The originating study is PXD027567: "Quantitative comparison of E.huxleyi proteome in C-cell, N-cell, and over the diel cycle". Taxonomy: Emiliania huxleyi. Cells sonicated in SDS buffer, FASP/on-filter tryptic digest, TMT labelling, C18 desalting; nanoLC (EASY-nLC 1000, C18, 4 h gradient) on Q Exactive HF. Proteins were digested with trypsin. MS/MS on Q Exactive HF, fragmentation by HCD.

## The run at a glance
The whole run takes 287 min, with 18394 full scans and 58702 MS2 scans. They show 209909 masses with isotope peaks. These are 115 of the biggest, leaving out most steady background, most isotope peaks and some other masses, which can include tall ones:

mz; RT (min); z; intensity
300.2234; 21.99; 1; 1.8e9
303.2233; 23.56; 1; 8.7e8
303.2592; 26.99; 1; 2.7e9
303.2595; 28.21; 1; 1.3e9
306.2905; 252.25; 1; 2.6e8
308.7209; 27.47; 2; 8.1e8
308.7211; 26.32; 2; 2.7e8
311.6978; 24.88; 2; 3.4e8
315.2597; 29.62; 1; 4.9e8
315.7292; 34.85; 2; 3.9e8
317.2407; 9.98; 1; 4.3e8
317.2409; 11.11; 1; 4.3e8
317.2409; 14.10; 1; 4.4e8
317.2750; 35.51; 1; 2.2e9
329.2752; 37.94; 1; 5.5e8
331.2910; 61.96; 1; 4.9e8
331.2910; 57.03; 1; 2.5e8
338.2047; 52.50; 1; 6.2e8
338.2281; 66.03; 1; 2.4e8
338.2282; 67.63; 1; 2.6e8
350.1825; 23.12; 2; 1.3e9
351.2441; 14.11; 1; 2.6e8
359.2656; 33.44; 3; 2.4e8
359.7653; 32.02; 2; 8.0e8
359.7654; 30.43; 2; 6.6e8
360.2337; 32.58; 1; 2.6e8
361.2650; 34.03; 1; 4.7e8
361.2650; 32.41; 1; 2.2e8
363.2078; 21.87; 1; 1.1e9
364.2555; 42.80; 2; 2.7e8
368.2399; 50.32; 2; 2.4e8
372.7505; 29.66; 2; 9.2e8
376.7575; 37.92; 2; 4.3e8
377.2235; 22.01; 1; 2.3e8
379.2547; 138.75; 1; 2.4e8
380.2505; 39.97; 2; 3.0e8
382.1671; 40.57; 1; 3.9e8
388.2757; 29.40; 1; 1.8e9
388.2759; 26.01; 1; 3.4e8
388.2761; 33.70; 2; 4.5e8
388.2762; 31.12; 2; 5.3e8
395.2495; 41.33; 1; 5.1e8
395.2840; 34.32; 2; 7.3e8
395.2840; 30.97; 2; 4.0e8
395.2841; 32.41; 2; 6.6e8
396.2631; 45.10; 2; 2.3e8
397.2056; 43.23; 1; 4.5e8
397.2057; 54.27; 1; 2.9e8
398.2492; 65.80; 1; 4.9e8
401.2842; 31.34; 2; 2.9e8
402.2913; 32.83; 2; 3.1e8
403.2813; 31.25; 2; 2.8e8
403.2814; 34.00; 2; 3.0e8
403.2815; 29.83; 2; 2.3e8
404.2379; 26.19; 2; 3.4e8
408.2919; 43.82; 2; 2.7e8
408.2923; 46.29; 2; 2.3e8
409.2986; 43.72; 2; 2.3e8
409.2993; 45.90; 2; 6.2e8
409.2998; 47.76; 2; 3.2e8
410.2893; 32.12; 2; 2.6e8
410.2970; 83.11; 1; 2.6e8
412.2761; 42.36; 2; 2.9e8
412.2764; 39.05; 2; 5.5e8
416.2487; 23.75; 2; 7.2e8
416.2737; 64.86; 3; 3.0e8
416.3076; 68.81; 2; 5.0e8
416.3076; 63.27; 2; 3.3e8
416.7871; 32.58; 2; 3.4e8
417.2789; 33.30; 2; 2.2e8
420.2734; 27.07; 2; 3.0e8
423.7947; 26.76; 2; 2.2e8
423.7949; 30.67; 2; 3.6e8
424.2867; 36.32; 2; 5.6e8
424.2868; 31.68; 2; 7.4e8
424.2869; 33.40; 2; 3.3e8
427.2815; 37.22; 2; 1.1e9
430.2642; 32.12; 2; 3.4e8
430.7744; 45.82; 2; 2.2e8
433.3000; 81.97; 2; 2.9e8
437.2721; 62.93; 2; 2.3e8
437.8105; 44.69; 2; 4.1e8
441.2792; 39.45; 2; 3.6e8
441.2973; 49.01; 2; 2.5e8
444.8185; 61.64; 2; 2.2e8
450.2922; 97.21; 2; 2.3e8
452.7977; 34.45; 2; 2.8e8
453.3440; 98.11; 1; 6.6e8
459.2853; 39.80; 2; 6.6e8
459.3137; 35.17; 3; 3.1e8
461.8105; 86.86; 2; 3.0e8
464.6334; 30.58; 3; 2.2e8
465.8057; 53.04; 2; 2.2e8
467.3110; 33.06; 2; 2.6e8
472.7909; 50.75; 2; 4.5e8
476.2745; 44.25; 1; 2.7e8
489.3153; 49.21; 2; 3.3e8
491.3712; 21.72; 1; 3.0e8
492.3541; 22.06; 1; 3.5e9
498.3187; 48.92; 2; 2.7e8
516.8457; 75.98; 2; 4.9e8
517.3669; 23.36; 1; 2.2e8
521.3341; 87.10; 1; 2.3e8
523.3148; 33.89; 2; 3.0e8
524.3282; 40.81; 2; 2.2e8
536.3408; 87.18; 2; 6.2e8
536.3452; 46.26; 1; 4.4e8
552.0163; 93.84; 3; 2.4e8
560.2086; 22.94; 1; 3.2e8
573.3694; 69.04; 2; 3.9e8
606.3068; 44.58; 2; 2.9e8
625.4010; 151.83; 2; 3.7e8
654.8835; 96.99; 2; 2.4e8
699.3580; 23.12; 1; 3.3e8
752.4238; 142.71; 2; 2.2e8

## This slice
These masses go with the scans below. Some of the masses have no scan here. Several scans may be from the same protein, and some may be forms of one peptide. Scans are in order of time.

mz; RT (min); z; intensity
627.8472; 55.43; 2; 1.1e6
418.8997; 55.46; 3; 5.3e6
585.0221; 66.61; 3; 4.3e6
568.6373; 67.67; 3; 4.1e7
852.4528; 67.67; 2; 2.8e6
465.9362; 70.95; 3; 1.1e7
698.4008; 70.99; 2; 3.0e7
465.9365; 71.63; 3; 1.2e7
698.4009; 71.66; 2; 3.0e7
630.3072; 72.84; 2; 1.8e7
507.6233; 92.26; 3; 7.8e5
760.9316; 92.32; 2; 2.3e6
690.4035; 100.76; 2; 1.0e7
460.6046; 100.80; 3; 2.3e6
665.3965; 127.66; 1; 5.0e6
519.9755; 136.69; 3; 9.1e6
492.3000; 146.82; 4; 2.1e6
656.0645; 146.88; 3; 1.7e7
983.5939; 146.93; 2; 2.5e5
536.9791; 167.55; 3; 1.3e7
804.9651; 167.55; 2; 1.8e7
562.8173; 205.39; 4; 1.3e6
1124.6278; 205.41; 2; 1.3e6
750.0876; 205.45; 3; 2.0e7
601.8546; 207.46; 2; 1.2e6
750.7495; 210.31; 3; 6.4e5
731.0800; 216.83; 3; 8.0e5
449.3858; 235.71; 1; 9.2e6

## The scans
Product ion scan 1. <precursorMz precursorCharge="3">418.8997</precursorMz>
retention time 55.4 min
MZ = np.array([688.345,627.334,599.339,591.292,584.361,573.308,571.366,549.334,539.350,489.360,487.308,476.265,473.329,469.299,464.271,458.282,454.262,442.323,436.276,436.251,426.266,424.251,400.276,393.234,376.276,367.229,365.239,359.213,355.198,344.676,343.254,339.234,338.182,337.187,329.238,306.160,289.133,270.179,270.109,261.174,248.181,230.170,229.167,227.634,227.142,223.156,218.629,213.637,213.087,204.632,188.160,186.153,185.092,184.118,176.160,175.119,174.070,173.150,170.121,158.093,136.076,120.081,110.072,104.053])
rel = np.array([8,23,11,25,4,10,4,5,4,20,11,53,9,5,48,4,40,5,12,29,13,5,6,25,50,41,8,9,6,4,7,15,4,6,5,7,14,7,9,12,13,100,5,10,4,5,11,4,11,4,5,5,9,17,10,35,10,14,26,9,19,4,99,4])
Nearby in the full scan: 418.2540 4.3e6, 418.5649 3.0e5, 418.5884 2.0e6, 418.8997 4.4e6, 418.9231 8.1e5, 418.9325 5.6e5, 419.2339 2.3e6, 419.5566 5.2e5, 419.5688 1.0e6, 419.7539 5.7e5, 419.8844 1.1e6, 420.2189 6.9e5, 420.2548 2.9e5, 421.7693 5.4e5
Annotated peaks:
  175.12 y1 +R
  306.16 y2 +M
  476.27 y4 +GI
  591.29 y5 +D
  688.35 y6 +P
  344.68 y6++
  367.23 b1 +(+229.16)-H
  184.12 b1++
  454.26 b2 +S
  227.63 b2++
  158.09 y1-NH3
  289.13 y2-NH3
  436.25 b2-H2O
  218.63 b2-H2O++
  549.33 b3-H2O
  339.23 a1
  426.27 a2
  539.35 a3
  185.09 internal PD-CO
  213.09 internal PD
  270.11 internal PDG
  104.05 immonium M
  110.07 immonium H
  230.17 tag ion
Rank 1: (+229.16)-HSLPDGIMR (confidence 99%)

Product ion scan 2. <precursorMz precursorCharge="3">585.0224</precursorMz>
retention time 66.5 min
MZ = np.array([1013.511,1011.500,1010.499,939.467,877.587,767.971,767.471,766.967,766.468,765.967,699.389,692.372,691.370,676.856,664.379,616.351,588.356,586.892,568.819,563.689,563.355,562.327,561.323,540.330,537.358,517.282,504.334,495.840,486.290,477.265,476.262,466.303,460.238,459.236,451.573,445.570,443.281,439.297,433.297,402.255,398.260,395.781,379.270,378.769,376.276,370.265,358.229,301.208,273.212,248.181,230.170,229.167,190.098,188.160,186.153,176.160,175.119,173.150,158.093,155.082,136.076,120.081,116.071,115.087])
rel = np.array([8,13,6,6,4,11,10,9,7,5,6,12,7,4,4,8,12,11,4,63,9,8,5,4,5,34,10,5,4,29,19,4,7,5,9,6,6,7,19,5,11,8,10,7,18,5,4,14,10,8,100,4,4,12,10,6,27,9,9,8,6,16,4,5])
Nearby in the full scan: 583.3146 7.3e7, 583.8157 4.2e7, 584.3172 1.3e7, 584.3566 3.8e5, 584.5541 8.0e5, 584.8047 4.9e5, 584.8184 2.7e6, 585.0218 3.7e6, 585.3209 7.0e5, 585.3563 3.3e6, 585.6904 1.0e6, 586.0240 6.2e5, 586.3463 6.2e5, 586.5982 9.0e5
Annotated peaks:
  376.28 y1 +K(+229.16)
  395.78 y3++ +GK(+229.16)
  877.59 y4 +S
  439.30 y4++
  495.84 y5++ +L
  301.21 b1 +(+229.16)-A
  402.26 b2 +T
  517.28 b3 +D
  616.35 b4 +V
  699.39 b5-CH4SO
  273.21 a1
  588.36 a4
  563.69 p-CH4SO+++
  230.17 tag ion
Rank 1: (+229.16)-ATDVM(+15.99)LSGK(+229.16)K(+229.16) (confidence 98%)

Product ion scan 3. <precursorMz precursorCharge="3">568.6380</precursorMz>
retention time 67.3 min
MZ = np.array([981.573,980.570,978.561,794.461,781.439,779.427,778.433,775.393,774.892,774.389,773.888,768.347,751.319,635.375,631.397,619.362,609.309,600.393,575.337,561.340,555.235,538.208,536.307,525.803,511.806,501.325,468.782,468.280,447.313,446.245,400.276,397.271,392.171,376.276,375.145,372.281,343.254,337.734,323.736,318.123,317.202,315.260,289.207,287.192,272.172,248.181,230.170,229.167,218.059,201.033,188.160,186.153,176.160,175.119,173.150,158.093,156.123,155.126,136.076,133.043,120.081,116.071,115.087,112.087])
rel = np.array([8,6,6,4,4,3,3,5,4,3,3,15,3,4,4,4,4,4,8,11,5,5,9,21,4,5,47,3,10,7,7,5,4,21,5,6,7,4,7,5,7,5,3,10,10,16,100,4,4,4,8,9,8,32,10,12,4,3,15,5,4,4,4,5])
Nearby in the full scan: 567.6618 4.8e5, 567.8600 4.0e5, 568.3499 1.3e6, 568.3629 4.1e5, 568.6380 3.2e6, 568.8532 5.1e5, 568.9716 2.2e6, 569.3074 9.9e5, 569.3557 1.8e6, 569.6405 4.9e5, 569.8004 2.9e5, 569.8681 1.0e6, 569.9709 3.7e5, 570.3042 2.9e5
Annotated peaks:
  175.12 y1 +R
  392.17 y3 +GC(+57.02)
  555.24 y4 +Y
  768.35 y6 +NV
  317.20 b1 +(+229.16)-S
  337.73 b2++ +K(+229.16)
  468.78 b4++ +FD
  525.80 b5++ +N
  575.34 b6++ +V
  158.09 y1-NH3
  318.12 y2-NH3
  375.15 y3-NH3
  538.21 y4-NH3
  751.32 y6-NH3
  289.21 a1
  112.09 immonium R-NH3
  120.08 immonium F
  133.04 immonium C(cam)
  136.08 immonium Y
  230.17 tag ion
Rank 1: (+229.16)-SK(+229.16)FDNVYGC(+57.02)R (confidence 99%)

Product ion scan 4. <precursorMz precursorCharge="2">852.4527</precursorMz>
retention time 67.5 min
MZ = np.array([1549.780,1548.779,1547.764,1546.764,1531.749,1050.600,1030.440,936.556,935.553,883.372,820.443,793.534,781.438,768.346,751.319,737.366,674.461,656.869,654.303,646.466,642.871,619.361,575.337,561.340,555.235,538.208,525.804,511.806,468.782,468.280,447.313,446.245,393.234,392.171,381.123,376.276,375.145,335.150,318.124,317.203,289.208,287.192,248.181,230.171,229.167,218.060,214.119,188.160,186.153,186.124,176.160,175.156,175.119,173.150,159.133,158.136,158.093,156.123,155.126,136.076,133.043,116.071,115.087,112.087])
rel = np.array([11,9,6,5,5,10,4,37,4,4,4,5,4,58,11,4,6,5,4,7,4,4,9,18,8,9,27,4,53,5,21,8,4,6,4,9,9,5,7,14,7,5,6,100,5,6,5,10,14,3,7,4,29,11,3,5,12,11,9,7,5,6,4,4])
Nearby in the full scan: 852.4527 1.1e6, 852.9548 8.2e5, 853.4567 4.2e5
Same neutral mass as scan 3, at another charge and at about the same time. Shared peaks include scan 3's b1, b5++, b6++, y1, y3, y4 and y6.
Annotated peaks:
  175.12 y1 +R
  335.15 y2 +C(+57.02)
  392.17 y3 +G
  555.24 y4 +Y
  654.30 y5 +V
  768.35 y6 +N
  883.37 y7 +D
  1030.44 y8 +F
  317.20 b1 +(+229.16)-S
  674.46 b2 +K(+229.16)
  936.56 b4 +FD
  1050.60 b5 +N
  525.80 b5++
  575.34 b6++ +V
  656.87 b7++ +Y
  158.09 y1-NH3
  318.12 y2-NH3
  375.15 y3-NH3
  538.21 y4-NH3
  751.32 y6-NH3
  289.21 a1
  646.47 a2
  793.53 a3
  186.12 internal NV-CO
  214.12 internal NV
  218.06 internal GC(+57.02)
  381.12 internal YGC(+57.02)
  112.09 immonium R-NH3
  133.04 immonium C(cam)
  136.08 immonium Y
  230.17 tag ion
Rank 1: (+229.16)-SK(+229.16)FDNVYGC(+57.02)R (confidence 99%)

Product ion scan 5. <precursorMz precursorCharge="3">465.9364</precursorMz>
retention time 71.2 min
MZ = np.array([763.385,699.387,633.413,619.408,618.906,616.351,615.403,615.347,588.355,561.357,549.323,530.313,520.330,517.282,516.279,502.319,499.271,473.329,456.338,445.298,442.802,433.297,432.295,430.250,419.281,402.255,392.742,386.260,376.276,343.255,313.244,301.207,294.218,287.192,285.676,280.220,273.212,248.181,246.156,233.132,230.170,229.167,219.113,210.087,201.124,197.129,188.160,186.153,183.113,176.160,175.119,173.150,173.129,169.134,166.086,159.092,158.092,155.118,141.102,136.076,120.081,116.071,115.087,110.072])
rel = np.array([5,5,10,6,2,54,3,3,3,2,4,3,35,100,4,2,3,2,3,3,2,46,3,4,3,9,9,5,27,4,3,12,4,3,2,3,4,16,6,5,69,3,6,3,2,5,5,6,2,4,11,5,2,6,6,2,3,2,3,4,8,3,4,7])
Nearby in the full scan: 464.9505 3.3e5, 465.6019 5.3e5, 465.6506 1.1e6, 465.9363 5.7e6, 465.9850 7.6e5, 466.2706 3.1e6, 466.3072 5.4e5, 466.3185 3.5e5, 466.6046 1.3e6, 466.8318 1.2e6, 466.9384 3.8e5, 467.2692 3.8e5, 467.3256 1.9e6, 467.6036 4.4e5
Relative to scan 2, the neutral mass is about 357.26 Da lighter. Shared peaks include scan 2's b1, b2, b3, b4 and y1. Shifted by that mass: scan 2's y4 to 520.33 (y3 here).
Annotated peaks:
  376.28 y1 +K(+229.16)
  433.30 y2 +G
  520.33 y3 +S
  633.41 y4 +L
  301.21 b1 +(+229.16)-A
  402.26 b2 +T
  517.28 b3 +D
  616.35 b4 +V
  763.39 b5 +M(+15.99)
  502.32 y3-H2O
  615.40 y4-H2O
  499.27 b3-H2O
  699.39 b5-CH4SO
  273.21 a1
  588.36 a4
  173.13 internal LS-CO
  183.11 internal LS-H2O
  201.12 internal LS
  230.17 tag ion
Rank 1: (+229.16)-ATDVM(+15.99)LSGK(+229.16) (confidence 99%)

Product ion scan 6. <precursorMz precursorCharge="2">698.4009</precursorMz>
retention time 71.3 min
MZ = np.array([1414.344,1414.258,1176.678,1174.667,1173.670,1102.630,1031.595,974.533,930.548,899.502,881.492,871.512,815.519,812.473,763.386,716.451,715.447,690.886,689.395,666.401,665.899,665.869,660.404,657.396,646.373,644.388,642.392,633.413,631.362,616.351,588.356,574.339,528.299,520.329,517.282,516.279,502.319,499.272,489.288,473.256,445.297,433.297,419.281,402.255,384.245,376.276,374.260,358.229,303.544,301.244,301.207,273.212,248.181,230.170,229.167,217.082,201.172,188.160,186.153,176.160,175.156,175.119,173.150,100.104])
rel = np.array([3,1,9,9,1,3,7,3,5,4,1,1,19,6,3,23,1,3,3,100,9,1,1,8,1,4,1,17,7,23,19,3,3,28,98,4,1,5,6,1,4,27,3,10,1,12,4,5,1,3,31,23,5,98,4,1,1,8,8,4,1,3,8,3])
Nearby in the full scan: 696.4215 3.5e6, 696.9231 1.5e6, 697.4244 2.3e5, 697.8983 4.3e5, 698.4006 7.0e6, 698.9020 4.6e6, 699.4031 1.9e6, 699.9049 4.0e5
Same neutral mass as scan 5, at another charge and at about the same time. The peaks in common include scan 5's b2, b3, b4, b5, y1, y2, y3 and y4.
Annotated peaks:
  376.28 y1 +K(+229.16)
  433.30 y2 +G
  520.33 y3 +S
  633.41 y4 +L
  301.21 b1 +(+229.16)-A
  402.26 b2 +T
  517.28 b3 +D
  616.35 b4 +V
  763.39 b5 +M(+15.99)
  502.32 y3-H2O
  716.45 y5-CH4SO
  815.52 y6-CH4SO
  930.55 y7-CH4SO
  1031.60 y8-CH4SO
  384.25 b2-H2O
  499.27 b3-H2O
  812.47 b6-CH4SO
  899.50 b7-CH4SO
  273.21 a1
  374.26 a2
  489.29 a3
  588.36 a4
  666.40 p-CH4SO++
  689.40 p-H2O++
  217.08 internal TD
  230.17 tag ion
Rank 1: (+229.16)-ATDVM(+15.99)LSGK(+229.16) (confidence 99%)

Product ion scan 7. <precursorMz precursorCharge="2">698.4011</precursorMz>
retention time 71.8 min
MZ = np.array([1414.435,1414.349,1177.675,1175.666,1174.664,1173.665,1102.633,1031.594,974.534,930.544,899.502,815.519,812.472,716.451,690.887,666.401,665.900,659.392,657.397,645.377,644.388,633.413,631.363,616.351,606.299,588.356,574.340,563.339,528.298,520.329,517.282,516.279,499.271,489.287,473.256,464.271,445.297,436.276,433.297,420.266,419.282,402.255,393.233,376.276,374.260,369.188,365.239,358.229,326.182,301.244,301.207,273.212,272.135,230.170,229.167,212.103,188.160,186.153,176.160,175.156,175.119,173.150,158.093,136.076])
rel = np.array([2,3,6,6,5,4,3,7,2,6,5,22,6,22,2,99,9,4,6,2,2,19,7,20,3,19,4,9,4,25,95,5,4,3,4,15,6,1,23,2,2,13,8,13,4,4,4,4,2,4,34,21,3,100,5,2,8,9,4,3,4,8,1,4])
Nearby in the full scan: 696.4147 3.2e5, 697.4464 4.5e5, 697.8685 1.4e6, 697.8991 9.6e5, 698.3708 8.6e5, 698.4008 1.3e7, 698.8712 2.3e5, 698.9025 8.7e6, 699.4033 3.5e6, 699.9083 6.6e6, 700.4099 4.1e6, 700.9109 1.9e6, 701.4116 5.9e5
Same neutral mass as scan 5, in a different charge state. The peaks in common include scan 5's b1, b2, b3, b4, y1, y2, y3 and y4.
Annotated peaks:
  376.28 y1 +K(+229.16)
  433.30 y2 +G
  520.33 y3 +S
  633.41 y4 +L
  301.21 b1 +(+229.16)-A
  402.26 b2 +T
  517.28 b3 +D
  616.35 b4 +V
  716.45 y5-CH4SO
  815.52 y6-CH4SO
  930.54 y7-CH4SO
  1031.59 y8-CH4SO
  499.27 b3-H2O
  812.47 b6-CH4SO
  899.50 b7-CH4SO
  273.21 a1
  374.26 a2
  489.29 a3
  588.36 a4
  666.40 p-CH4SO++
  230.17 tag ion
Rank 1: (+229.16)-ATDVM(+15.99)LSGK(+229.16) (confidence 99%)

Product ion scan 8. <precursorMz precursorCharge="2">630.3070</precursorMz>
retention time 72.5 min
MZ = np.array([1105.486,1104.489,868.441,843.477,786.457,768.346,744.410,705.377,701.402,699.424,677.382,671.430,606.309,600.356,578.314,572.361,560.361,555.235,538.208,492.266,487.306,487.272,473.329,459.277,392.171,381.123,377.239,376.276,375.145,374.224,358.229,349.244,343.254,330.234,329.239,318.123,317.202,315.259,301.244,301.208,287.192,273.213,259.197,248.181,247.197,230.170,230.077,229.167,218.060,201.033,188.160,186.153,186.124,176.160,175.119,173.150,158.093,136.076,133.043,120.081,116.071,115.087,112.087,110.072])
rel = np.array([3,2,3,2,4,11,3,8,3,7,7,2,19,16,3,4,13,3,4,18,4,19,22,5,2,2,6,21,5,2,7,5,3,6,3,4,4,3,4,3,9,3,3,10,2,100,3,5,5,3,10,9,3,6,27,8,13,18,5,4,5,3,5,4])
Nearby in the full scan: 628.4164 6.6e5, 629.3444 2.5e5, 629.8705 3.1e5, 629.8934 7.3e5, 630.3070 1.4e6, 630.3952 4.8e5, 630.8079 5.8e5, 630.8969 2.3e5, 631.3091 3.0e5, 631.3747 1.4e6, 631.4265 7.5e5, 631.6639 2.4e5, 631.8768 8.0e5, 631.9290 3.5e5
Against scan 4, this peptide measures about 444.29 Da lighter. The peaks in common include that scan's y1, y3, y4 and y6. Shifted by that mass: that scan's b4 to 492.27 (b2 here), b5 to 606.31 (b3 here).
Annotated peaks:
  175.12 y1 +R
  392.17 y3 +GC(+57.02)
  555.24 y4 +Y
  768.35 y6 +NV
  377.24 b1 +(+229.16)-F
  492.27 b2 +D
  606.31 b3 +N
  705.38 b4 +V
  868.44 b5 +Y
  158.09 y1-NH3
  318.12 y2-NH3
  375.15 y3-NH3
  538.21 y4-NH3
  349.24 a1
  578.31 a3
  677.38 a4
  381.12 internal YGC(+57.02)
  112.09 immonium R-NH3
  120.08 immonium F
  133.04 immonium C(cam)
  136.08 immonium Y
  230.17 tag ion
Rank 1: (+229.16)-FDNVYGC(+57.02)R (confidence 99%)

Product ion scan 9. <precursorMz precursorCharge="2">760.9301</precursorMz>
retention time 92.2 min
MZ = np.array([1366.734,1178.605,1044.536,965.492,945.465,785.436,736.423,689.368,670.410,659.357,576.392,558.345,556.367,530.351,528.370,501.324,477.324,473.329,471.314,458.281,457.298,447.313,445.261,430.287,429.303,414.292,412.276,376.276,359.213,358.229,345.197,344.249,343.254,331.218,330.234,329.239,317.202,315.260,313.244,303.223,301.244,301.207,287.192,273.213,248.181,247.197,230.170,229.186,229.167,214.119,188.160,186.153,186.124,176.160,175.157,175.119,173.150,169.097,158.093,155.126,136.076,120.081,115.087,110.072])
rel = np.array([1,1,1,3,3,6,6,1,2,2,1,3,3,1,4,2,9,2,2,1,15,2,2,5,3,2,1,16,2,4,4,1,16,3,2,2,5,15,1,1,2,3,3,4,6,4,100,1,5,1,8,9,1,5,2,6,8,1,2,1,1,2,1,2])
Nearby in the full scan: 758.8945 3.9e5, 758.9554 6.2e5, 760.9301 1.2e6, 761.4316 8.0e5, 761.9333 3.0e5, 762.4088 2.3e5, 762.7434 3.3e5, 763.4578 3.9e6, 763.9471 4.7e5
Annotated peaks:
  376.28 y1 +K(+229.16)
  477.32 y2 +T
  576.39 y3 +V
  736.42 y4 +C(+57.02)
  965.49 y6 +ND
  1178.61 y8 +NV
  343.25 b1 +(+229.16)-I
  457.30 b2 +N
  556.37 b3 +V
  670.41 b4 +N
  785.44 b5 +D
  945.47 b6 +C(+57.02)
  1044.54 b7 +V
  315.26 a1
  429.30 a2
  528.37 a3
  230.17 tag ion
Rank 1: (+229.16)-INVNDC(+57.02)VTK(+229.16) (confidence 99%)

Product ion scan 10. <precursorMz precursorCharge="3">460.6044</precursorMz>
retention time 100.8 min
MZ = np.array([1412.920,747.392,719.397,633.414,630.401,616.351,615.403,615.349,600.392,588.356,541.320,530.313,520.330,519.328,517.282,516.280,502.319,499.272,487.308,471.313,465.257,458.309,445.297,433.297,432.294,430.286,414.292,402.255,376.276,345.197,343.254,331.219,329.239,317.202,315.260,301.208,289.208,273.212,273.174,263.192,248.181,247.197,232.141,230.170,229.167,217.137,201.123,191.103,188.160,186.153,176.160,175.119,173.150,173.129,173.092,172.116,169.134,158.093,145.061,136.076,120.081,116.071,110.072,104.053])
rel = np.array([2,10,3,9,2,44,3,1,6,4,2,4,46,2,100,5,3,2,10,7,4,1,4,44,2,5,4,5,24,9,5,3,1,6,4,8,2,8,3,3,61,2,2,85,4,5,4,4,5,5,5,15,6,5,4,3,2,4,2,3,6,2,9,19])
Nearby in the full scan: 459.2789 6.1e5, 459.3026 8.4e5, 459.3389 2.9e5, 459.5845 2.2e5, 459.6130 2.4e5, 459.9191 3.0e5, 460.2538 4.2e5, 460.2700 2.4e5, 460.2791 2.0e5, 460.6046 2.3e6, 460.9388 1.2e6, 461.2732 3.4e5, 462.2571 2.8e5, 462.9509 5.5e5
Relative to scan 6, the neutral mass is about 16.00 Da lighter. Shared peaks include scan 6's b1, b2, b3, b4, y1, y2, y3 and y4. Moved by the same mass: that scan's b5 to 747.39.
Annotated peaks:
  376.28 y1 +K(+229.16)
  433.30 y2 +G
  520.33 y3 +S
  633.41 y4 +L
  301.21 b1 +(+229.16)-A
  402.26 b2 +T
  517.28 b3 +D
  616.35 b4 +V
  747.39 b5 +M
  502.32 y3-H2O
  615.40 y4-H2O
  499.27 b3-H2O
  273.21 a1
  588.36 a4
  719.40 a5
  145.06 internal SG
  173.13 internal LS-CO
  201.12 internal LS
  104.05 immonium M
  230.17 tag ion
Rank 1: (+229.16)-ATDVMLSGK(+229.16) (confidence 99%)

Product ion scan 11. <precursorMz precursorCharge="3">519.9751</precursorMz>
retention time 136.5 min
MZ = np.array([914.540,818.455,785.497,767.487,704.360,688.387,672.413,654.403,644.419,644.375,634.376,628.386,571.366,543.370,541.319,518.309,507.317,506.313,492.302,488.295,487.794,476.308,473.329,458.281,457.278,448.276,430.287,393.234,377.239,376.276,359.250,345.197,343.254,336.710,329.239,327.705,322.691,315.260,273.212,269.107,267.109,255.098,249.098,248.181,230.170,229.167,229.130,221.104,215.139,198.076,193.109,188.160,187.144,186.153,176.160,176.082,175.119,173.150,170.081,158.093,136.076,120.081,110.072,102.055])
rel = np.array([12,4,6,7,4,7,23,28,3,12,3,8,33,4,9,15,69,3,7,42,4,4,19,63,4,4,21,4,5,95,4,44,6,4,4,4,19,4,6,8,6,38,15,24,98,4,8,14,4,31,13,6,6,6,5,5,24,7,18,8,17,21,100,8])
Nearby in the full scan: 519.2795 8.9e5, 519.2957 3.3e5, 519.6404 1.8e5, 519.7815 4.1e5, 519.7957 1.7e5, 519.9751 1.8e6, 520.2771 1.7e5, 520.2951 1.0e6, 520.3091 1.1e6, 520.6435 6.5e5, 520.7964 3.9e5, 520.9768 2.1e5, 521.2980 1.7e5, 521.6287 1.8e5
Annotated peaks:
  376.28 y1 +K(+229.16)
  507.32 y2 +M
  644.38 y3 +H
  322.69 y3++
  345.20 b1 +(+229.16)-D
  458.28 b2 +I
  571.37 b3 +I
  672.41 b4 +T
  785.50 b5 +L
  914.54 b6 +E
  359.25 y1-NH3
  654.40 b4-H2O
  767.49 b5-H2O
  430.29 a2
  543.37 a3
  644.42 a4
  187.14 internal IT-CO
  215.14 internal IT
  249.10 internal EH-H2O
  267.11 internal EH
  269.11 internal HM
  102.06 immonium E
  110.07 immonium H
  230.17 tag ion
Rank 1: (+229.16)-DIITLEHMK(+229.16) (confidence 99%)

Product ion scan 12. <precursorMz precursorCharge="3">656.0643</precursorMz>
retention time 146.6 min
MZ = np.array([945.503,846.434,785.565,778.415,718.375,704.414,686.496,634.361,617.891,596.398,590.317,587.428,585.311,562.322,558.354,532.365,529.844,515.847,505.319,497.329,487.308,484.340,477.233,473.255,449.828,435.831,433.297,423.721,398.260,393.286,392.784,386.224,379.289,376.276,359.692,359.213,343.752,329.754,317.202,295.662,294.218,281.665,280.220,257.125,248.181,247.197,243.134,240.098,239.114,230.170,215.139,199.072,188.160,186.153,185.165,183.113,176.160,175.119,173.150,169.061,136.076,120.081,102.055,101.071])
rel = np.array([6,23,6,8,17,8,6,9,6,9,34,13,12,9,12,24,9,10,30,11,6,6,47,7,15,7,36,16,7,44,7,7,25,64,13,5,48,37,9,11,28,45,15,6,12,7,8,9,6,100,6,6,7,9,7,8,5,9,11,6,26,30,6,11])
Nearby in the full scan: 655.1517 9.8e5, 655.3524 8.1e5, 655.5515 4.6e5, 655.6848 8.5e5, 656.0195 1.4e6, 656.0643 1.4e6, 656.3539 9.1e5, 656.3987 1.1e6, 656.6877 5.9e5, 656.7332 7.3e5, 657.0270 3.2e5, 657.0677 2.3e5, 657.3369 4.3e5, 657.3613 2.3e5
Annotated peaks:
  376.28 y1 +K(+229.16)
  433.30 y2 +G
  532.37 y3 +V
  704.41 y5 +GD
  587.43 b1 +(+229.16)-K(+229.16)
  294.22 b1++
  686.50 b2 +V
  343.75 b2++
  785.57 b3 +V
  393.29 b3++
  449.83 b4++ +I
  529.84 b5++ +C(+57.02)
  558.35 b6++ +G
  120.08 immonium F
  230.17 tag ion
Rank 1: (+229.16)-K(+229.16)VVIC(+57.02)GFGDVGK(+229.16) (confidence 99%)

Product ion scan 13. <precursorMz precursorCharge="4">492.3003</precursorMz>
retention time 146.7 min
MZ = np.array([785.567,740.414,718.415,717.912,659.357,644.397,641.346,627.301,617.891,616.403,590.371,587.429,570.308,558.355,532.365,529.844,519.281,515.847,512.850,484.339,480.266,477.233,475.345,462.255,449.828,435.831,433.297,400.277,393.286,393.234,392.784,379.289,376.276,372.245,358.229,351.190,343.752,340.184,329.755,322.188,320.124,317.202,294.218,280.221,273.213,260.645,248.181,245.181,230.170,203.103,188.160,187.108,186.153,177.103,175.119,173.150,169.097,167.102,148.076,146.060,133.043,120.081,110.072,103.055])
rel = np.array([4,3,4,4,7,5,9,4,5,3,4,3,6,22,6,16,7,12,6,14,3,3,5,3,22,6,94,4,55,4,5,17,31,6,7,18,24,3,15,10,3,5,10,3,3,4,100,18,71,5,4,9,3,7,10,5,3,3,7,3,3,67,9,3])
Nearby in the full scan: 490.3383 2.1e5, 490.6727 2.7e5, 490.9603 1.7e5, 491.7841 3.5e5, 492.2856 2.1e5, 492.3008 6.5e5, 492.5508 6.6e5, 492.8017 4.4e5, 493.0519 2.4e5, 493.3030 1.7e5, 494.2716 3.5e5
Same neutral mass as scan 12, in a different charge state and at about the same time. Shared peaks include that scan's b3, b3++, b4++, b5++, b6++, y1, y2 and y3.
Annotated peaks:
  376.28 y1 +K(+229.16)
  433.30 y2 +G
  532.37 y3 +V
  587.43 b1 +(+229.16)-K(+229.16)
  294.22 b1++
  343.75 b2++ +V
  785.57 b3 +V
  393.29 b3++
  449.83 b4++ +I
  529.84 b5++ +C(+57.02)
  558.36 b6++ +G
  717.91 b9++ +FGD
  320.12 internal FGD
  120.08 immonium F
  133.04 immonium C(cam)
  230.17 tag ion
  718.42 b9++ isotope
Rank 1: (+229.16)-K(+229.16)VVIC(+57.02)GFGDVGK(+229.16) (confidence 99%)

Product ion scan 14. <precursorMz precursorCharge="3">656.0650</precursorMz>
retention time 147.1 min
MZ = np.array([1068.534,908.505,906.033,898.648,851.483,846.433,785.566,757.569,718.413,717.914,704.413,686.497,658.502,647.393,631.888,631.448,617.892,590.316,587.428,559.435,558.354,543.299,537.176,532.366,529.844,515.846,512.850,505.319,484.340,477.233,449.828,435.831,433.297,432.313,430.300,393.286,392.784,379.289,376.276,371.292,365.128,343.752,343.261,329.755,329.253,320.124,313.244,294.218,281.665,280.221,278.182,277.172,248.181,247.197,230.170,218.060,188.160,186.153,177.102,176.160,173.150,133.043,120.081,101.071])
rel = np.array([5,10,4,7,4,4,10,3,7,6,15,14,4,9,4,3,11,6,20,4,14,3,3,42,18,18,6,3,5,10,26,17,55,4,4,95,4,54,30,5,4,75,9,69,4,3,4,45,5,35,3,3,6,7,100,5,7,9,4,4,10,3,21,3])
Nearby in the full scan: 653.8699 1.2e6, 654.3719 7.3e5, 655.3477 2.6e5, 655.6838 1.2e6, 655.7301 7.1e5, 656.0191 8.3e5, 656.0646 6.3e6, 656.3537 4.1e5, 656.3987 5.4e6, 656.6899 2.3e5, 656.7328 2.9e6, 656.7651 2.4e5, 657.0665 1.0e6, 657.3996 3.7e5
Same neutral mass as scan 13, at another charge and at about the same time. The peaks in common include scan 13's b3++, b4++, b5++, b6++, b9++, y1, y2 and y3.
Annotated peaks:
  376.28 y1 +K(+229.16)
  433.30 y2 +G
  532.37 y3 +V
  647.39 y4 +D
  704.41 y5 +G
  851.48 y6 +F
  908.51 y7 +G
  1068.53 y8 +C(+57.02)
  587.43 b1 +(+229.16)-K(+229.16)
  294.22 b1++
  686.50 b2 +V
  343.75 b2++
  785.57 b3 +V
  393.29 b3++
  898.65 b4 +I
  449.83 b4++
  529.84 b5++ +C(+57.02)
  558.35 b6++ +G
  631.89 b7++ +F
  717.91 b9++ +GD
  559.44 a1
  658.50 a2
  757.57 a3
  218.06 internal C(+57.02)G
  320.12 internal FGD
  365.13 internal C(+57.02)GF
  120.08 immonium F
  133.04 immonium C(cam)
  230.17 tag ion
  718.41 b9++ isotope
Rank 1: (+229.16)-K(+229.16)VVIC(+57.02)GFGDVGK(+229.16) (confidence 99%)

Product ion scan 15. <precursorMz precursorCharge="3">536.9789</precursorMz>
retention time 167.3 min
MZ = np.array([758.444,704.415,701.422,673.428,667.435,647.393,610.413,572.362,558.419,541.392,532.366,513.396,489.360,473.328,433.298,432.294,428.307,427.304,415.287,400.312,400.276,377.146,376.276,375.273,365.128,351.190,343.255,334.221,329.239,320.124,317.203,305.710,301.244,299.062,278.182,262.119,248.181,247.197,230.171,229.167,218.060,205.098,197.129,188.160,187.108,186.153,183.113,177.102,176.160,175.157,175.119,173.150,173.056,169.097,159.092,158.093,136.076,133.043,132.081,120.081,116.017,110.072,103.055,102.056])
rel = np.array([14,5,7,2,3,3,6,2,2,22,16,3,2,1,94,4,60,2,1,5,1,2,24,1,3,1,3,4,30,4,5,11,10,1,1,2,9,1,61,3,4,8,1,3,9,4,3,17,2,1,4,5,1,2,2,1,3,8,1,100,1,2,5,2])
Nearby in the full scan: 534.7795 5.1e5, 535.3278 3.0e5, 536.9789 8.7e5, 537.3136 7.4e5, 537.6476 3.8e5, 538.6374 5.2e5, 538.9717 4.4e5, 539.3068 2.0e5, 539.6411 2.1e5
Compared with scan 12, the neutral mass is about 357.26 Da lighter. Shared peaks include that scan's y1, y2, y3 and y5. Moved by the same mass: scan 12's b2 to 329.24 (b1 here), b3 to 428.31 (b2 here).
Annotated peaks:
  376.28 y1 +K(+229.16)
  433.30 y2 +G
  532.37 y3 +V
  647.39 y4 +D
  704.42 y5 +G
  329.24 b1 +(+229.16)-V
  428.31 b2 +V
  541.39 b3 +I
  701.42 b4 +C(+57.02)
  758.44 b5 +G
  415.29 y2-H2O
  301.24 a1
  400.31 a2
  513.40 a3
  673.43 a4
  173.06 internal GD
  177.10 internal GF-CO
  205.10 internal GF
  218.06 internal C(+57.02)G
  262.12 internal GFG
  320.12 internal FGD
  365.13 internal C(+57.02)GF
  377.15 internal GFGD
  120.08 immonium F
  133.04 immonium C(cam)
  230.17 tag ion
Rank 1: (+229.16)-VVIC(+57.02)GFGDVGK(+229.16) (confidence 99%)

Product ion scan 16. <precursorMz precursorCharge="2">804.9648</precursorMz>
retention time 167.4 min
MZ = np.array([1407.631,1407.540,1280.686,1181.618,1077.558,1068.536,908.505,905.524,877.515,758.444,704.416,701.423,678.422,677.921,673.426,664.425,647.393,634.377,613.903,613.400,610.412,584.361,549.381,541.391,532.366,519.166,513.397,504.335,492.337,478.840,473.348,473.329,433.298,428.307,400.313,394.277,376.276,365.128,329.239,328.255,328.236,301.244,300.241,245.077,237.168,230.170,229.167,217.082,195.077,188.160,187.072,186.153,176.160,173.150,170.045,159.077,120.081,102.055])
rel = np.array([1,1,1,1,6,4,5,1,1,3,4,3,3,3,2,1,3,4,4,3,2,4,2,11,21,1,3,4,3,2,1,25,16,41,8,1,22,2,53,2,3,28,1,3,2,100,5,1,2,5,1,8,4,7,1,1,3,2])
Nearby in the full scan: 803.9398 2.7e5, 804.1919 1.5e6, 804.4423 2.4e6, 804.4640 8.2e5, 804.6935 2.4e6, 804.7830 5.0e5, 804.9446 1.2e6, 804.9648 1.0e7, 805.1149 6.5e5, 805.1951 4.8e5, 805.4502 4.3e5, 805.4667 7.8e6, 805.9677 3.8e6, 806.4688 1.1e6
The same neutral mass as scan 15, in a different charge state and at about the same time. Recurring here: that scan's b3, b4, b5, y1, y2, y3, y4 and y5.
Annotated peaks:
  376.28 y1 +K(+229.16)
  433.30 y2 +G
  532.37 y3 +V
  647.39 y4 +D
  704.42 y5 +G
  908.51 y7 +GF
  1068.54 y8 +C(+57.02)
  1181.62 y9 +I
  1280.69 y10 +V
  329.24 b1 +(+229.16)-V
  428.31 b2 +V
  541.39 b3 +I
  701.42 b4 +C(+57.02)
  758.44 b5 +G
  1077.56 b8 +FGD
  301.24 a1
  400.31 a2
  513.40 a3
  673.43 a4
  365.13 internal C(+57.02)GF
  120.08 immonium F
  230.17 tag ion
Rank 1: (+229.16)-VVIC(+57.02)GFGDVGK(+229.16) (confidence 99%)

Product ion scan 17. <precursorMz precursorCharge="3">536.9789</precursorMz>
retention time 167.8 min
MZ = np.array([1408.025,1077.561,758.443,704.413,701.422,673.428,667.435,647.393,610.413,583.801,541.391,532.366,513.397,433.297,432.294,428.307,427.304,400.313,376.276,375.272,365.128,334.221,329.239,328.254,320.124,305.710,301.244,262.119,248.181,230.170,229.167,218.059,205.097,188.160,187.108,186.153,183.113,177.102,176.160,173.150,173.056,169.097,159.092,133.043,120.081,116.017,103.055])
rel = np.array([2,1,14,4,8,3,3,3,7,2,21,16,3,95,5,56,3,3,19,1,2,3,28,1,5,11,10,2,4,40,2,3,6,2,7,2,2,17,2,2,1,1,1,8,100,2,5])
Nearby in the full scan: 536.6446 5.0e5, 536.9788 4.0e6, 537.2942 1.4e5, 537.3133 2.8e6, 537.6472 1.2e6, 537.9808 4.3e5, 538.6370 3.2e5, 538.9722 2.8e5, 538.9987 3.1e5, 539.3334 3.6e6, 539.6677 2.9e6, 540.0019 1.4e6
Same precursor as scan 15. The peaks in common include that scan's b3, b4, b5, y1, y2, y3, y4 and y5.
Annotated peaks:
  376.28 y1 +K(+229.16)
  433.30 y2 +G
  532.37 y3 +V
  647.39 y4 +D
  704.41 y5 +G
  329.24 b1 +(+229.16)-V
  428.31 b2 +V
  541.39 b3 +I
  701.42 b4 +C(+57.02)
  758.44 b5 +G
  1077.56 b8 +FGD
  301.24 a1
  400.31 a2
  513.40 a3
  673.43 a4
  173.06 internal GD
  177.10 internal GF-CO
  205.10 internal GF
  218.06 internal C(+57.02)G
  262.12 internal GFG
  320.12 internal FGD
  365.13 internal C(+57.02)GF
  120.08 immonium F
  133.04 immonium C(cam)
  230.17 tag ion
Rank 1: (+229.16)-VVIC(+57.02)GFGDVGK(+229.16) (confidence 99%)

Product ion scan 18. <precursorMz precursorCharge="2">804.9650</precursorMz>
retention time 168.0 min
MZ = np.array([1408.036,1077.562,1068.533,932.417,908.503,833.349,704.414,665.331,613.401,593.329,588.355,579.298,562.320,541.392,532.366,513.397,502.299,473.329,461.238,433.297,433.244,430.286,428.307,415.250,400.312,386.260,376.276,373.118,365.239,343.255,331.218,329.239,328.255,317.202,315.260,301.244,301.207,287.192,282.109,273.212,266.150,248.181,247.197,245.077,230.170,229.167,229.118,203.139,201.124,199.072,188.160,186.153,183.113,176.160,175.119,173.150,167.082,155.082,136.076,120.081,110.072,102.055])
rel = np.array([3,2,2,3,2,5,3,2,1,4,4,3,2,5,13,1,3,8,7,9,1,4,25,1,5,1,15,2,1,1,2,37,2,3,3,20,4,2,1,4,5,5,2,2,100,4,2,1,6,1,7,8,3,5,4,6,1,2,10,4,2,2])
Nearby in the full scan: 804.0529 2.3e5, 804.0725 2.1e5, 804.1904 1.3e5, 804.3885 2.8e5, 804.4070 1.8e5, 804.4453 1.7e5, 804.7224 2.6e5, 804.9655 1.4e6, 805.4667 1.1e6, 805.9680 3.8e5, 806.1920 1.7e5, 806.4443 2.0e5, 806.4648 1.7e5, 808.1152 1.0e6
Same precursor as scan 16. Recurring here: scan 16's b3, b8, y1, y2, y3, y5, y7 and y8.
Annotated peaks:
  376.28 y1 +K(+229.16)
  433.30 y2 +G
  532.37 y3 +V
  704.41 y5 +GD
  908.50 y7 +GF
  1068.53 y8 +C(+57.02)
  329.24 b1 +(+229.16)-V
  428.31 b2 +V
  541.39 b3 +I
  1077.56 b8
  301.24 a1
  400.31 a2
  513.40 a3
  120.08 immonium F
  230.17 tag ion
Rank 1: (+229.16)-VVIC(+57.02)GFGDVGK(+229.16) (confidence 99%)

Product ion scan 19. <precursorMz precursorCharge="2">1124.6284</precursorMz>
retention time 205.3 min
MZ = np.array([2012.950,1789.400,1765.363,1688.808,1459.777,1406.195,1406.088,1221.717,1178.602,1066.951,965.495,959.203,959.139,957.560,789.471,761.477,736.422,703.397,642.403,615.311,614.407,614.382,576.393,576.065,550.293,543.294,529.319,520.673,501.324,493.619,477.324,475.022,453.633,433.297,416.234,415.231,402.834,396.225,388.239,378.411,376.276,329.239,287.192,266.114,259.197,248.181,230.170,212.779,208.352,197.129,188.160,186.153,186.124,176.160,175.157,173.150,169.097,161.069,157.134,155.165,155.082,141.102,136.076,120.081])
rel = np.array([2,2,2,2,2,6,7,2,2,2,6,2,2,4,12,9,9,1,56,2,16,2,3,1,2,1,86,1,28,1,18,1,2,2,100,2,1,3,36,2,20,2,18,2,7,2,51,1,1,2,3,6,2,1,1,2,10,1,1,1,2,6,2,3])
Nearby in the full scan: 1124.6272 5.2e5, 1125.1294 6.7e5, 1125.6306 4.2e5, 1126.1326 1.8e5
Compared with scan 9, this peptide measures about 727.40 Da heavier. The peaks in common include that scan's y1, y2, y3, y4, y6 and y8.
Annotated peaks:
  376.28 y1 +K(+229.16)
  477.32 y2 +T
  576.39 y3 +V
  736.42 y4 +C(+57.02)
  965.50 y6 +ND
  1178.60 y8 +NV
  1459.78 y11 +PAI
  287.19 b1 +(+229.16)-G
  416.23 b2 +E
  529.32 b3 +L
  642.40 b4 +L
  789.47 b5 +F
  957.56 b7 +PA
  259.20 a1
  388.24 a2
  501.32 a3
  614.41 a4
  761.48 a5
  141.10 internal PA-CO
  169.10 internal PA
  396.23 internal PAIN
  120.08 immonium F
  230.17 tag ion
Rank 1: (+229.16)-GELLFPAINVNDC(+57.02)VTK(+229.16) (confidence 99%)

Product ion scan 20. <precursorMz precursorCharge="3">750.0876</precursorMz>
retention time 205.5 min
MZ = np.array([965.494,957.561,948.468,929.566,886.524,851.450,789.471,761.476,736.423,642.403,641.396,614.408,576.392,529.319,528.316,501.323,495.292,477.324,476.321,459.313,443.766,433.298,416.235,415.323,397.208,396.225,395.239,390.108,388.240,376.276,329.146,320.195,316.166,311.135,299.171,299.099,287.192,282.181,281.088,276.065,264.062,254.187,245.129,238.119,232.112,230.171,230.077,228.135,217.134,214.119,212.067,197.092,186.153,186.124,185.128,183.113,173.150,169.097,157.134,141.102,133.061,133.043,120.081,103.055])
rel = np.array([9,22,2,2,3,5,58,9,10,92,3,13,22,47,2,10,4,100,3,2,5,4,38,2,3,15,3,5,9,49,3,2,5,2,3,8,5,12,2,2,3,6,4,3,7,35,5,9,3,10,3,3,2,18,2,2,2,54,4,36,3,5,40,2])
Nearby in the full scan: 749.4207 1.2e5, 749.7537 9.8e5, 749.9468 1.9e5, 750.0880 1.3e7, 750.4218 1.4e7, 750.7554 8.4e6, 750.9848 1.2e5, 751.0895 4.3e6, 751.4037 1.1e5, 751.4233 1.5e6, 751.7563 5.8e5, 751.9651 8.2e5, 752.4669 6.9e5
Same neutral mass as scan 19, at another charge and at about the same time. The peaks in common include scan 19's b4, b5, b7, y1, y2, y3, y4 and y6.
Annotated peaks:
  376.28 y1 +K(+229.16)
  477.32 y2 +T
  576.39 y3 +V
  736.42 y4 +C(+57.02)
  851.45 y5 +D
  965.49 y6 +N
  287.19 b1 +(+229.16)-G
  416.24 b2 +E
  529.32 b3 +L
  642.40 b4 +L
  789.47 b5 +F
  886.52 b6 +P
  957.56 b7 +A
  459.31 y2-H2O
  948.47 y6-NH3
  388.24 a2
  501.32 a3
  614.41 a4
  761.48 a5
  929.57 a7
  141.10 internal PA-CO
  157.13 internal AI-CO
  169.10 internal PA
  185.13 internal AI
  186.12 internal NV-CO
  214.12 internal NV
  217.13 internal FP-CO
  228.14 internal IN
  230.08 internal ND
  245.13 internal FP
  276.07 internal DC(+57.02)
  282.18 internal PAI
  299.17 internal AIN
  316.17 internal FPA
  329.15 internal VND
  390.11 internal NDC(+57.02)
  396.23 internal PAIN
  495.29 internal PAINV
  120.08 immonium F
  133.04 immonium C(cam)
  230.17 tag ion
Rank 1: (+229.16)-GELLFPAINVNDC(+57.02)VTK(+229.16) (confidence 99%)

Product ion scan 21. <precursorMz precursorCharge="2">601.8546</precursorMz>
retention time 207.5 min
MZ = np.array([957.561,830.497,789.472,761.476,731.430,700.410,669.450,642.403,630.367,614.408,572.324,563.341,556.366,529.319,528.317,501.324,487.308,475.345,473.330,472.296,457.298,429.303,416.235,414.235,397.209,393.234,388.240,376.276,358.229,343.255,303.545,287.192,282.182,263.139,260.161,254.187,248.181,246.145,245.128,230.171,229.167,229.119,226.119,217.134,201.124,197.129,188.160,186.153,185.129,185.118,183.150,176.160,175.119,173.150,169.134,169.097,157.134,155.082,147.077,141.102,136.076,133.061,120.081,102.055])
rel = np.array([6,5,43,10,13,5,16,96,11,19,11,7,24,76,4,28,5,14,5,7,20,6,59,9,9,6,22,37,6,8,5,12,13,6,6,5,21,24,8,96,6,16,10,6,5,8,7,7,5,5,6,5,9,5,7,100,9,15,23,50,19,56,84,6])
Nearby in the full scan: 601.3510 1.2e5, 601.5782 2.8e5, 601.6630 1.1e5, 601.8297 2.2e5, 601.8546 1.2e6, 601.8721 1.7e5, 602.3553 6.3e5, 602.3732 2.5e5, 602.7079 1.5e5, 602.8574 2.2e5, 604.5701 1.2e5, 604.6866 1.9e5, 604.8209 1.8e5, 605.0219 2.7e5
Compared with scan 20, this peptide measures about 1045.55 Da lighter. Shared peaks include that scan's b1, b2, b3, b4, b5 and b7.
Annotated peaks:
  133.06 y1 +N
  246.15 y2 +I
  414.24 y4 +PA
  287.19 b1 +(+229.16)-G
  416.24 b2 +E
  529.32 b3 +L
  642.40 b4 +L
  789.47 b5 +F
  957.56 b7 +PA
  229.12 y2-NH3
  397.21 y4-NH3
  388.24 a2
  501.32 a3
  614.41 a4
  761.48 a5
  141.10 internal PA-CO
  157.13 internal AI-CO
  169.10 internal PA
  185.13 internal AI
  217.13 internal FP-CO
  245.13 internal FP
  282.18 internal PAI
  102.06 immonium E
  120.08 immonium F
  230.17 tag ion
Rank 1: (+229.16)-GELLFPAIN (confidence 99%)

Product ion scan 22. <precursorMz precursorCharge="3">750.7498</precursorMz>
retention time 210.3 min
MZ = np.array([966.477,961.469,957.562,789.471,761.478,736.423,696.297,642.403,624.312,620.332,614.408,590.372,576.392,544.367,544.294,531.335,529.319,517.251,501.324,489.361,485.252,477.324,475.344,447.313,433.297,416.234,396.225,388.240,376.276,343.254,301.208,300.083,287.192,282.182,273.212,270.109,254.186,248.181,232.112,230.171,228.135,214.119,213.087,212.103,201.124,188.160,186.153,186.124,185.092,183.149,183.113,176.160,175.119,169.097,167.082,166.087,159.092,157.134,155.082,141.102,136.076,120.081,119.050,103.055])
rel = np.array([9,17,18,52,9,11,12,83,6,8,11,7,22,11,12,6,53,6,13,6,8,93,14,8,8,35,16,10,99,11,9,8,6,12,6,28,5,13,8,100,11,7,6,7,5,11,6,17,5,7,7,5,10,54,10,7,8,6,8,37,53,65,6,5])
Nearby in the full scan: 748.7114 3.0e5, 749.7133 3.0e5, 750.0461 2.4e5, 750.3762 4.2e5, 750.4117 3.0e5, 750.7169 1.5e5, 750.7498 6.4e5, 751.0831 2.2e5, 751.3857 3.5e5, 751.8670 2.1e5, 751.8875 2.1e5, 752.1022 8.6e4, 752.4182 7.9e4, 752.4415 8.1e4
Annotated peaks:
  376.28 y1 +K(+229.16)
  477.32 y2 +T
  576.39 y3 +V
  736.42 y4 +C(+57.02)
  966.48 y6 +N(+0.98)D
  287.19 b1 +(+229.16)-G
  416.23 b2 +E
  529.32 b3 +L
  642.40 b4 +L
  789.47 b5 +F
  957.56 b7 +PA
  388.24 a2
  501.32 a3
  614.41 a4
  761.48 a5
  141.10 internal PA-CO
  169.10 internal PA
  183.11 internal VT-H2O
  186.12 internal NV-CO
  201.12 internal VT
  214.12 internal NV
  228.14 internal IN
  282.18 internal PAI
  396.23 internal PAIN
  120.08 immonium F
  230.17 tag ion
Rank 1: (+229.16)-GELLFPAINVN(+0.98)DC(+57.02)VTK(+229.16) with an M+1 precursor (confidence 80%); alternatively (+229.16)-GELLFPAIN(+0.98)VNDC(+57.02)VTK(+229.16) with an M+1 precursor (confidence 10%)

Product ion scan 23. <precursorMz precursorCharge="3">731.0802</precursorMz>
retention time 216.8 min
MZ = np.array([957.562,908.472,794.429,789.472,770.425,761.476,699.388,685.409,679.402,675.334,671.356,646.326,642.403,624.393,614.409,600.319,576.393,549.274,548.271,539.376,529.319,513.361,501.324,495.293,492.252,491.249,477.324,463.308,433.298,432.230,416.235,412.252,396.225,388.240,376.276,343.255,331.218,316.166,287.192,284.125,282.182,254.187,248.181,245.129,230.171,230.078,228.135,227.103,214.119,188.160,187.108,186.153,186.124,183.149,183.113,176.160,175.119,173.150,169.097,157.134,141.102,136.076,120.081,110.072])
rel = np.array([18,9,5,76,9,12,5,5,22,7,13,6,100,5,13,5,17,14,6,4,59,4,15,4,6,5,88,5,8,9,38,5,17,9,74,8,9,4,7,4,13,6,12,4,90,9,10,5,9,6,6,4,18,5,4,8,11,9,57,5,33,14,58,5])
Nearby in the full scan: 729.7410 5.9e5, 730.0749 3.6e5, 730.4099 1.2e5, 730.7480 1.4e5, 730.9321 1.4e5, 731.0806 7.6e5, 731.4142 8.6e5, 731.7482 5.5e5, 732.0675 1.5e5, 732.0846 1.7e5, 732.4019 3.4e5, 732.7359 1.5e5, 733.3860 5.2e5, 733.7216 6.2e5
Compared with scan 20, this peptide measures about 57.02 Da lighter. The peaks in common include scan 20's b2, b3, b4, b5, b7, y1, y2 and y3. Shifted by that mass: that scan's y4 to 679.40, y5 to 794.43, y6 to 908.47.
Annotated peaks:
  376.28 y1 +K(+229.16)
  477.32 y2 +T
  576.39 y3 +V
  679.40 y4 +C
  794.43 y5 +D
  908.47 y6 +N
  287.19 b1 +(+229.16)-G
  416.24 b2 +E
  529.32 b3 +L
  642.40 b4 +L
  789.47 b5 +F
  957.56 b7 +PA
  624.39 b4-H2O
  388.24 a2
  501.32 a3
  614.41 a4
  761.48 a5
  141.10 internal PA-CO
  169.10 internal PA
  186.12 internal NV-CO
  214.12 internal NV
  228.14 internal IN
  230.08 internal ND
  245.13 internal FP
  282.18 internal PAI
  316.17 internal FPA
  396.23 internal PAIN
  495.29 internal PAINV
  120.08 immonium F
  230.17 tag ion
Rank 1: (+229.16)-GELLFPAINVNDCVTK(+229.16) (confidence 99%)

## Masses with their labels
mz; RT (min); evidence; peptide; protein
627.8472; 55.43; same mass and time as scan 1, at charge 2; (+229.16)-HSLPDGIMR; Adenosylhomocysteinase (A0A6V2YQE6)
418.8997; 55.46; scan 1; (+229.16)-HSLPDGIMR; Adenosylhomocysteinase (A0A6V2YQE6)
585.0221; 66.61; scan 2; (+229.16)-ATDVM(+15.99)LSGK(+229.16)K(+229.16); Adenosylhomocysteinase (A0A6V2YQE6)
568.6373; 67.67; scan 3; (+229.16)-SK(+229.16)FDNVYGC(+57.02)R; Adenosylhomocysteinase (A0A6V2YQE6)
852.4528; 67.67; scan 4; (+229.16)-SK(+229.16)FDNVYGC(+57.02)R; Adenosylhomocysteinase (A0A6V2YQE6)
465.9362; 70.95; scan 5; (+229.16)-ATDVM(+15.99)LSGK(+229.16); Adenosylhomocysteinase (A0A6V2YQE6)
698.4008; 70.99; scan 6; (+229.16)-ATDVM(+15.99)LSGK(+229.16); Adenosylhomocysteinase (A0A6V2YQE6)
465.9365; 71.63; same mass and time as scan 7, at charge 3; (+229.16)-ATDVM(+15.99)LSGK(+229.16); Adenosylhomocysteinase (A0A6V2YQE6)
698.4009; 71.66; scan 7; (+229.16)-ATDVM(+15.99)LSGK(+229.16); Adenosylhomocysteinase (A0A6V2YQE6)
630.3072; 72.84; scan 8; (+229.16)-FDNVYGC(+57.02)R; Adenosylhomocysteinase (A0A6V2YQE6)
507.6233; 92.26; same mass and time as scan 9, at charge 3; (+229.16)-INVNDC(+57.02)VTK(+229.16); Adenosylhomocysteinase (A0A6V2YQE6)
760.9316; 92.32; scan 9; (+229.16)-INVNDC(+57.02)VTK(+229.16); Adenosylhomocysteinase (A0A6V2YQE6)
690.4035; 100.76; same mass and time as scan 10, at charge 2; (+229.16)-ATDVMLSGK(+229.16); Adenosylhomocysteinase (A0A6V2YQE6)
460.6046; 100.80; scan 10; (+229.16)-ATDVMLSGK(+229.16); Adenosylhomocysteinase (A0A6V2YQE6)
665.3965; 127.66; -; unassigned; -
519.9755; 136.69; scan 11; (+229.16)-DIITLEHMK(+229.16); Adenosylhomocysteinase (A0A6V2YQE6)
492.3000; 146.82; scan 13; (+229.16)-K(+229.16)VVIC(+57.02)GFGDVGK(+229.16); Adenosylhomocysteinase (A0A6V2YQE6)
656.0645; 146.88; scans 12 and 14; (+229.16)-K(+229.16)VVIC(+57.02)GFGDVGK(+229.16); Adenosylhomocysteinase (A0A6V2YQE6)
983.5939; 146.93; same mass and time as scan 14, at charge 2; (+229.16)-K(+229.16)VVIC(+57.02)GFGDVGK(+229.16); Adenosylhomocysteinase (A0A6V2YQE6)
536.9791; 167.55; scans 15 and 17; (+229.16)-VVIC(+57.02)GFGDVGK(+229.16); Adenosylhomocysteinase (A0A6V2YQE6)
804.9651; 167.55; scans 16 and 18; (+229.16)-VVIC(+57.02)GFGDVGK(+229.16); Adenosylhomocysteinase (A0A6V2YQE6)
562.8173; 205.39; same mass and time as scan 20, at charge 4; (+229.16)-GELLFPAINVNDC(+57.02)VTK(+229.16); Adenosylhomocysteinase (A0A6V2YQE6)
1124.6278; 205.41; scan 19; (+229.16)-GELLFPAINVNDC(+57.02)VTK(+229.16); Adenosylhomocysteinase (A0A6V2YQE6)
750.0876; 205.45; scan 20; (+229.16)-GELLFPAINVNDC(+57.02)VTK(+229.16); Adenosylhomocysteinase (A0A6V2YQE6)
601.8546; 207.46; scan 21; (+229.16)-GELLFPAIN; Adenosylhomocysteinase (A0A6V2YQE6)
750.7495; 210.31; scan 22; (+229.16)-GELLFPAINVN(+0.98)DC(+57.02)VTK(+229.16) with an M+1 precursor (uncertain); Adenosylhomocysteinase (A0A6V2YQE6)
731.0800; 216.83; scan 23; (+229.16)-GELLFPAINVNDCVTK(+229.16); Adenosylhomocysteinase (A0A6V2YQE6)
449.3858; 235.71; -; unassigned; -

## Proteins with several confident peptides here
- Scans 1, 2, 3, 4, 5, 6, 7, 8, 9, 10, 11, 12, 13, 14, 15, 16, 17, 18, 19, 20, 21, 22 and 23: 11 peptides of Adenosylhomocysteinase (EHUX00137_LOCUS45828, A0A6V2YQE6). These scans cover residues 244-299 and 353-361 of its 513 residues.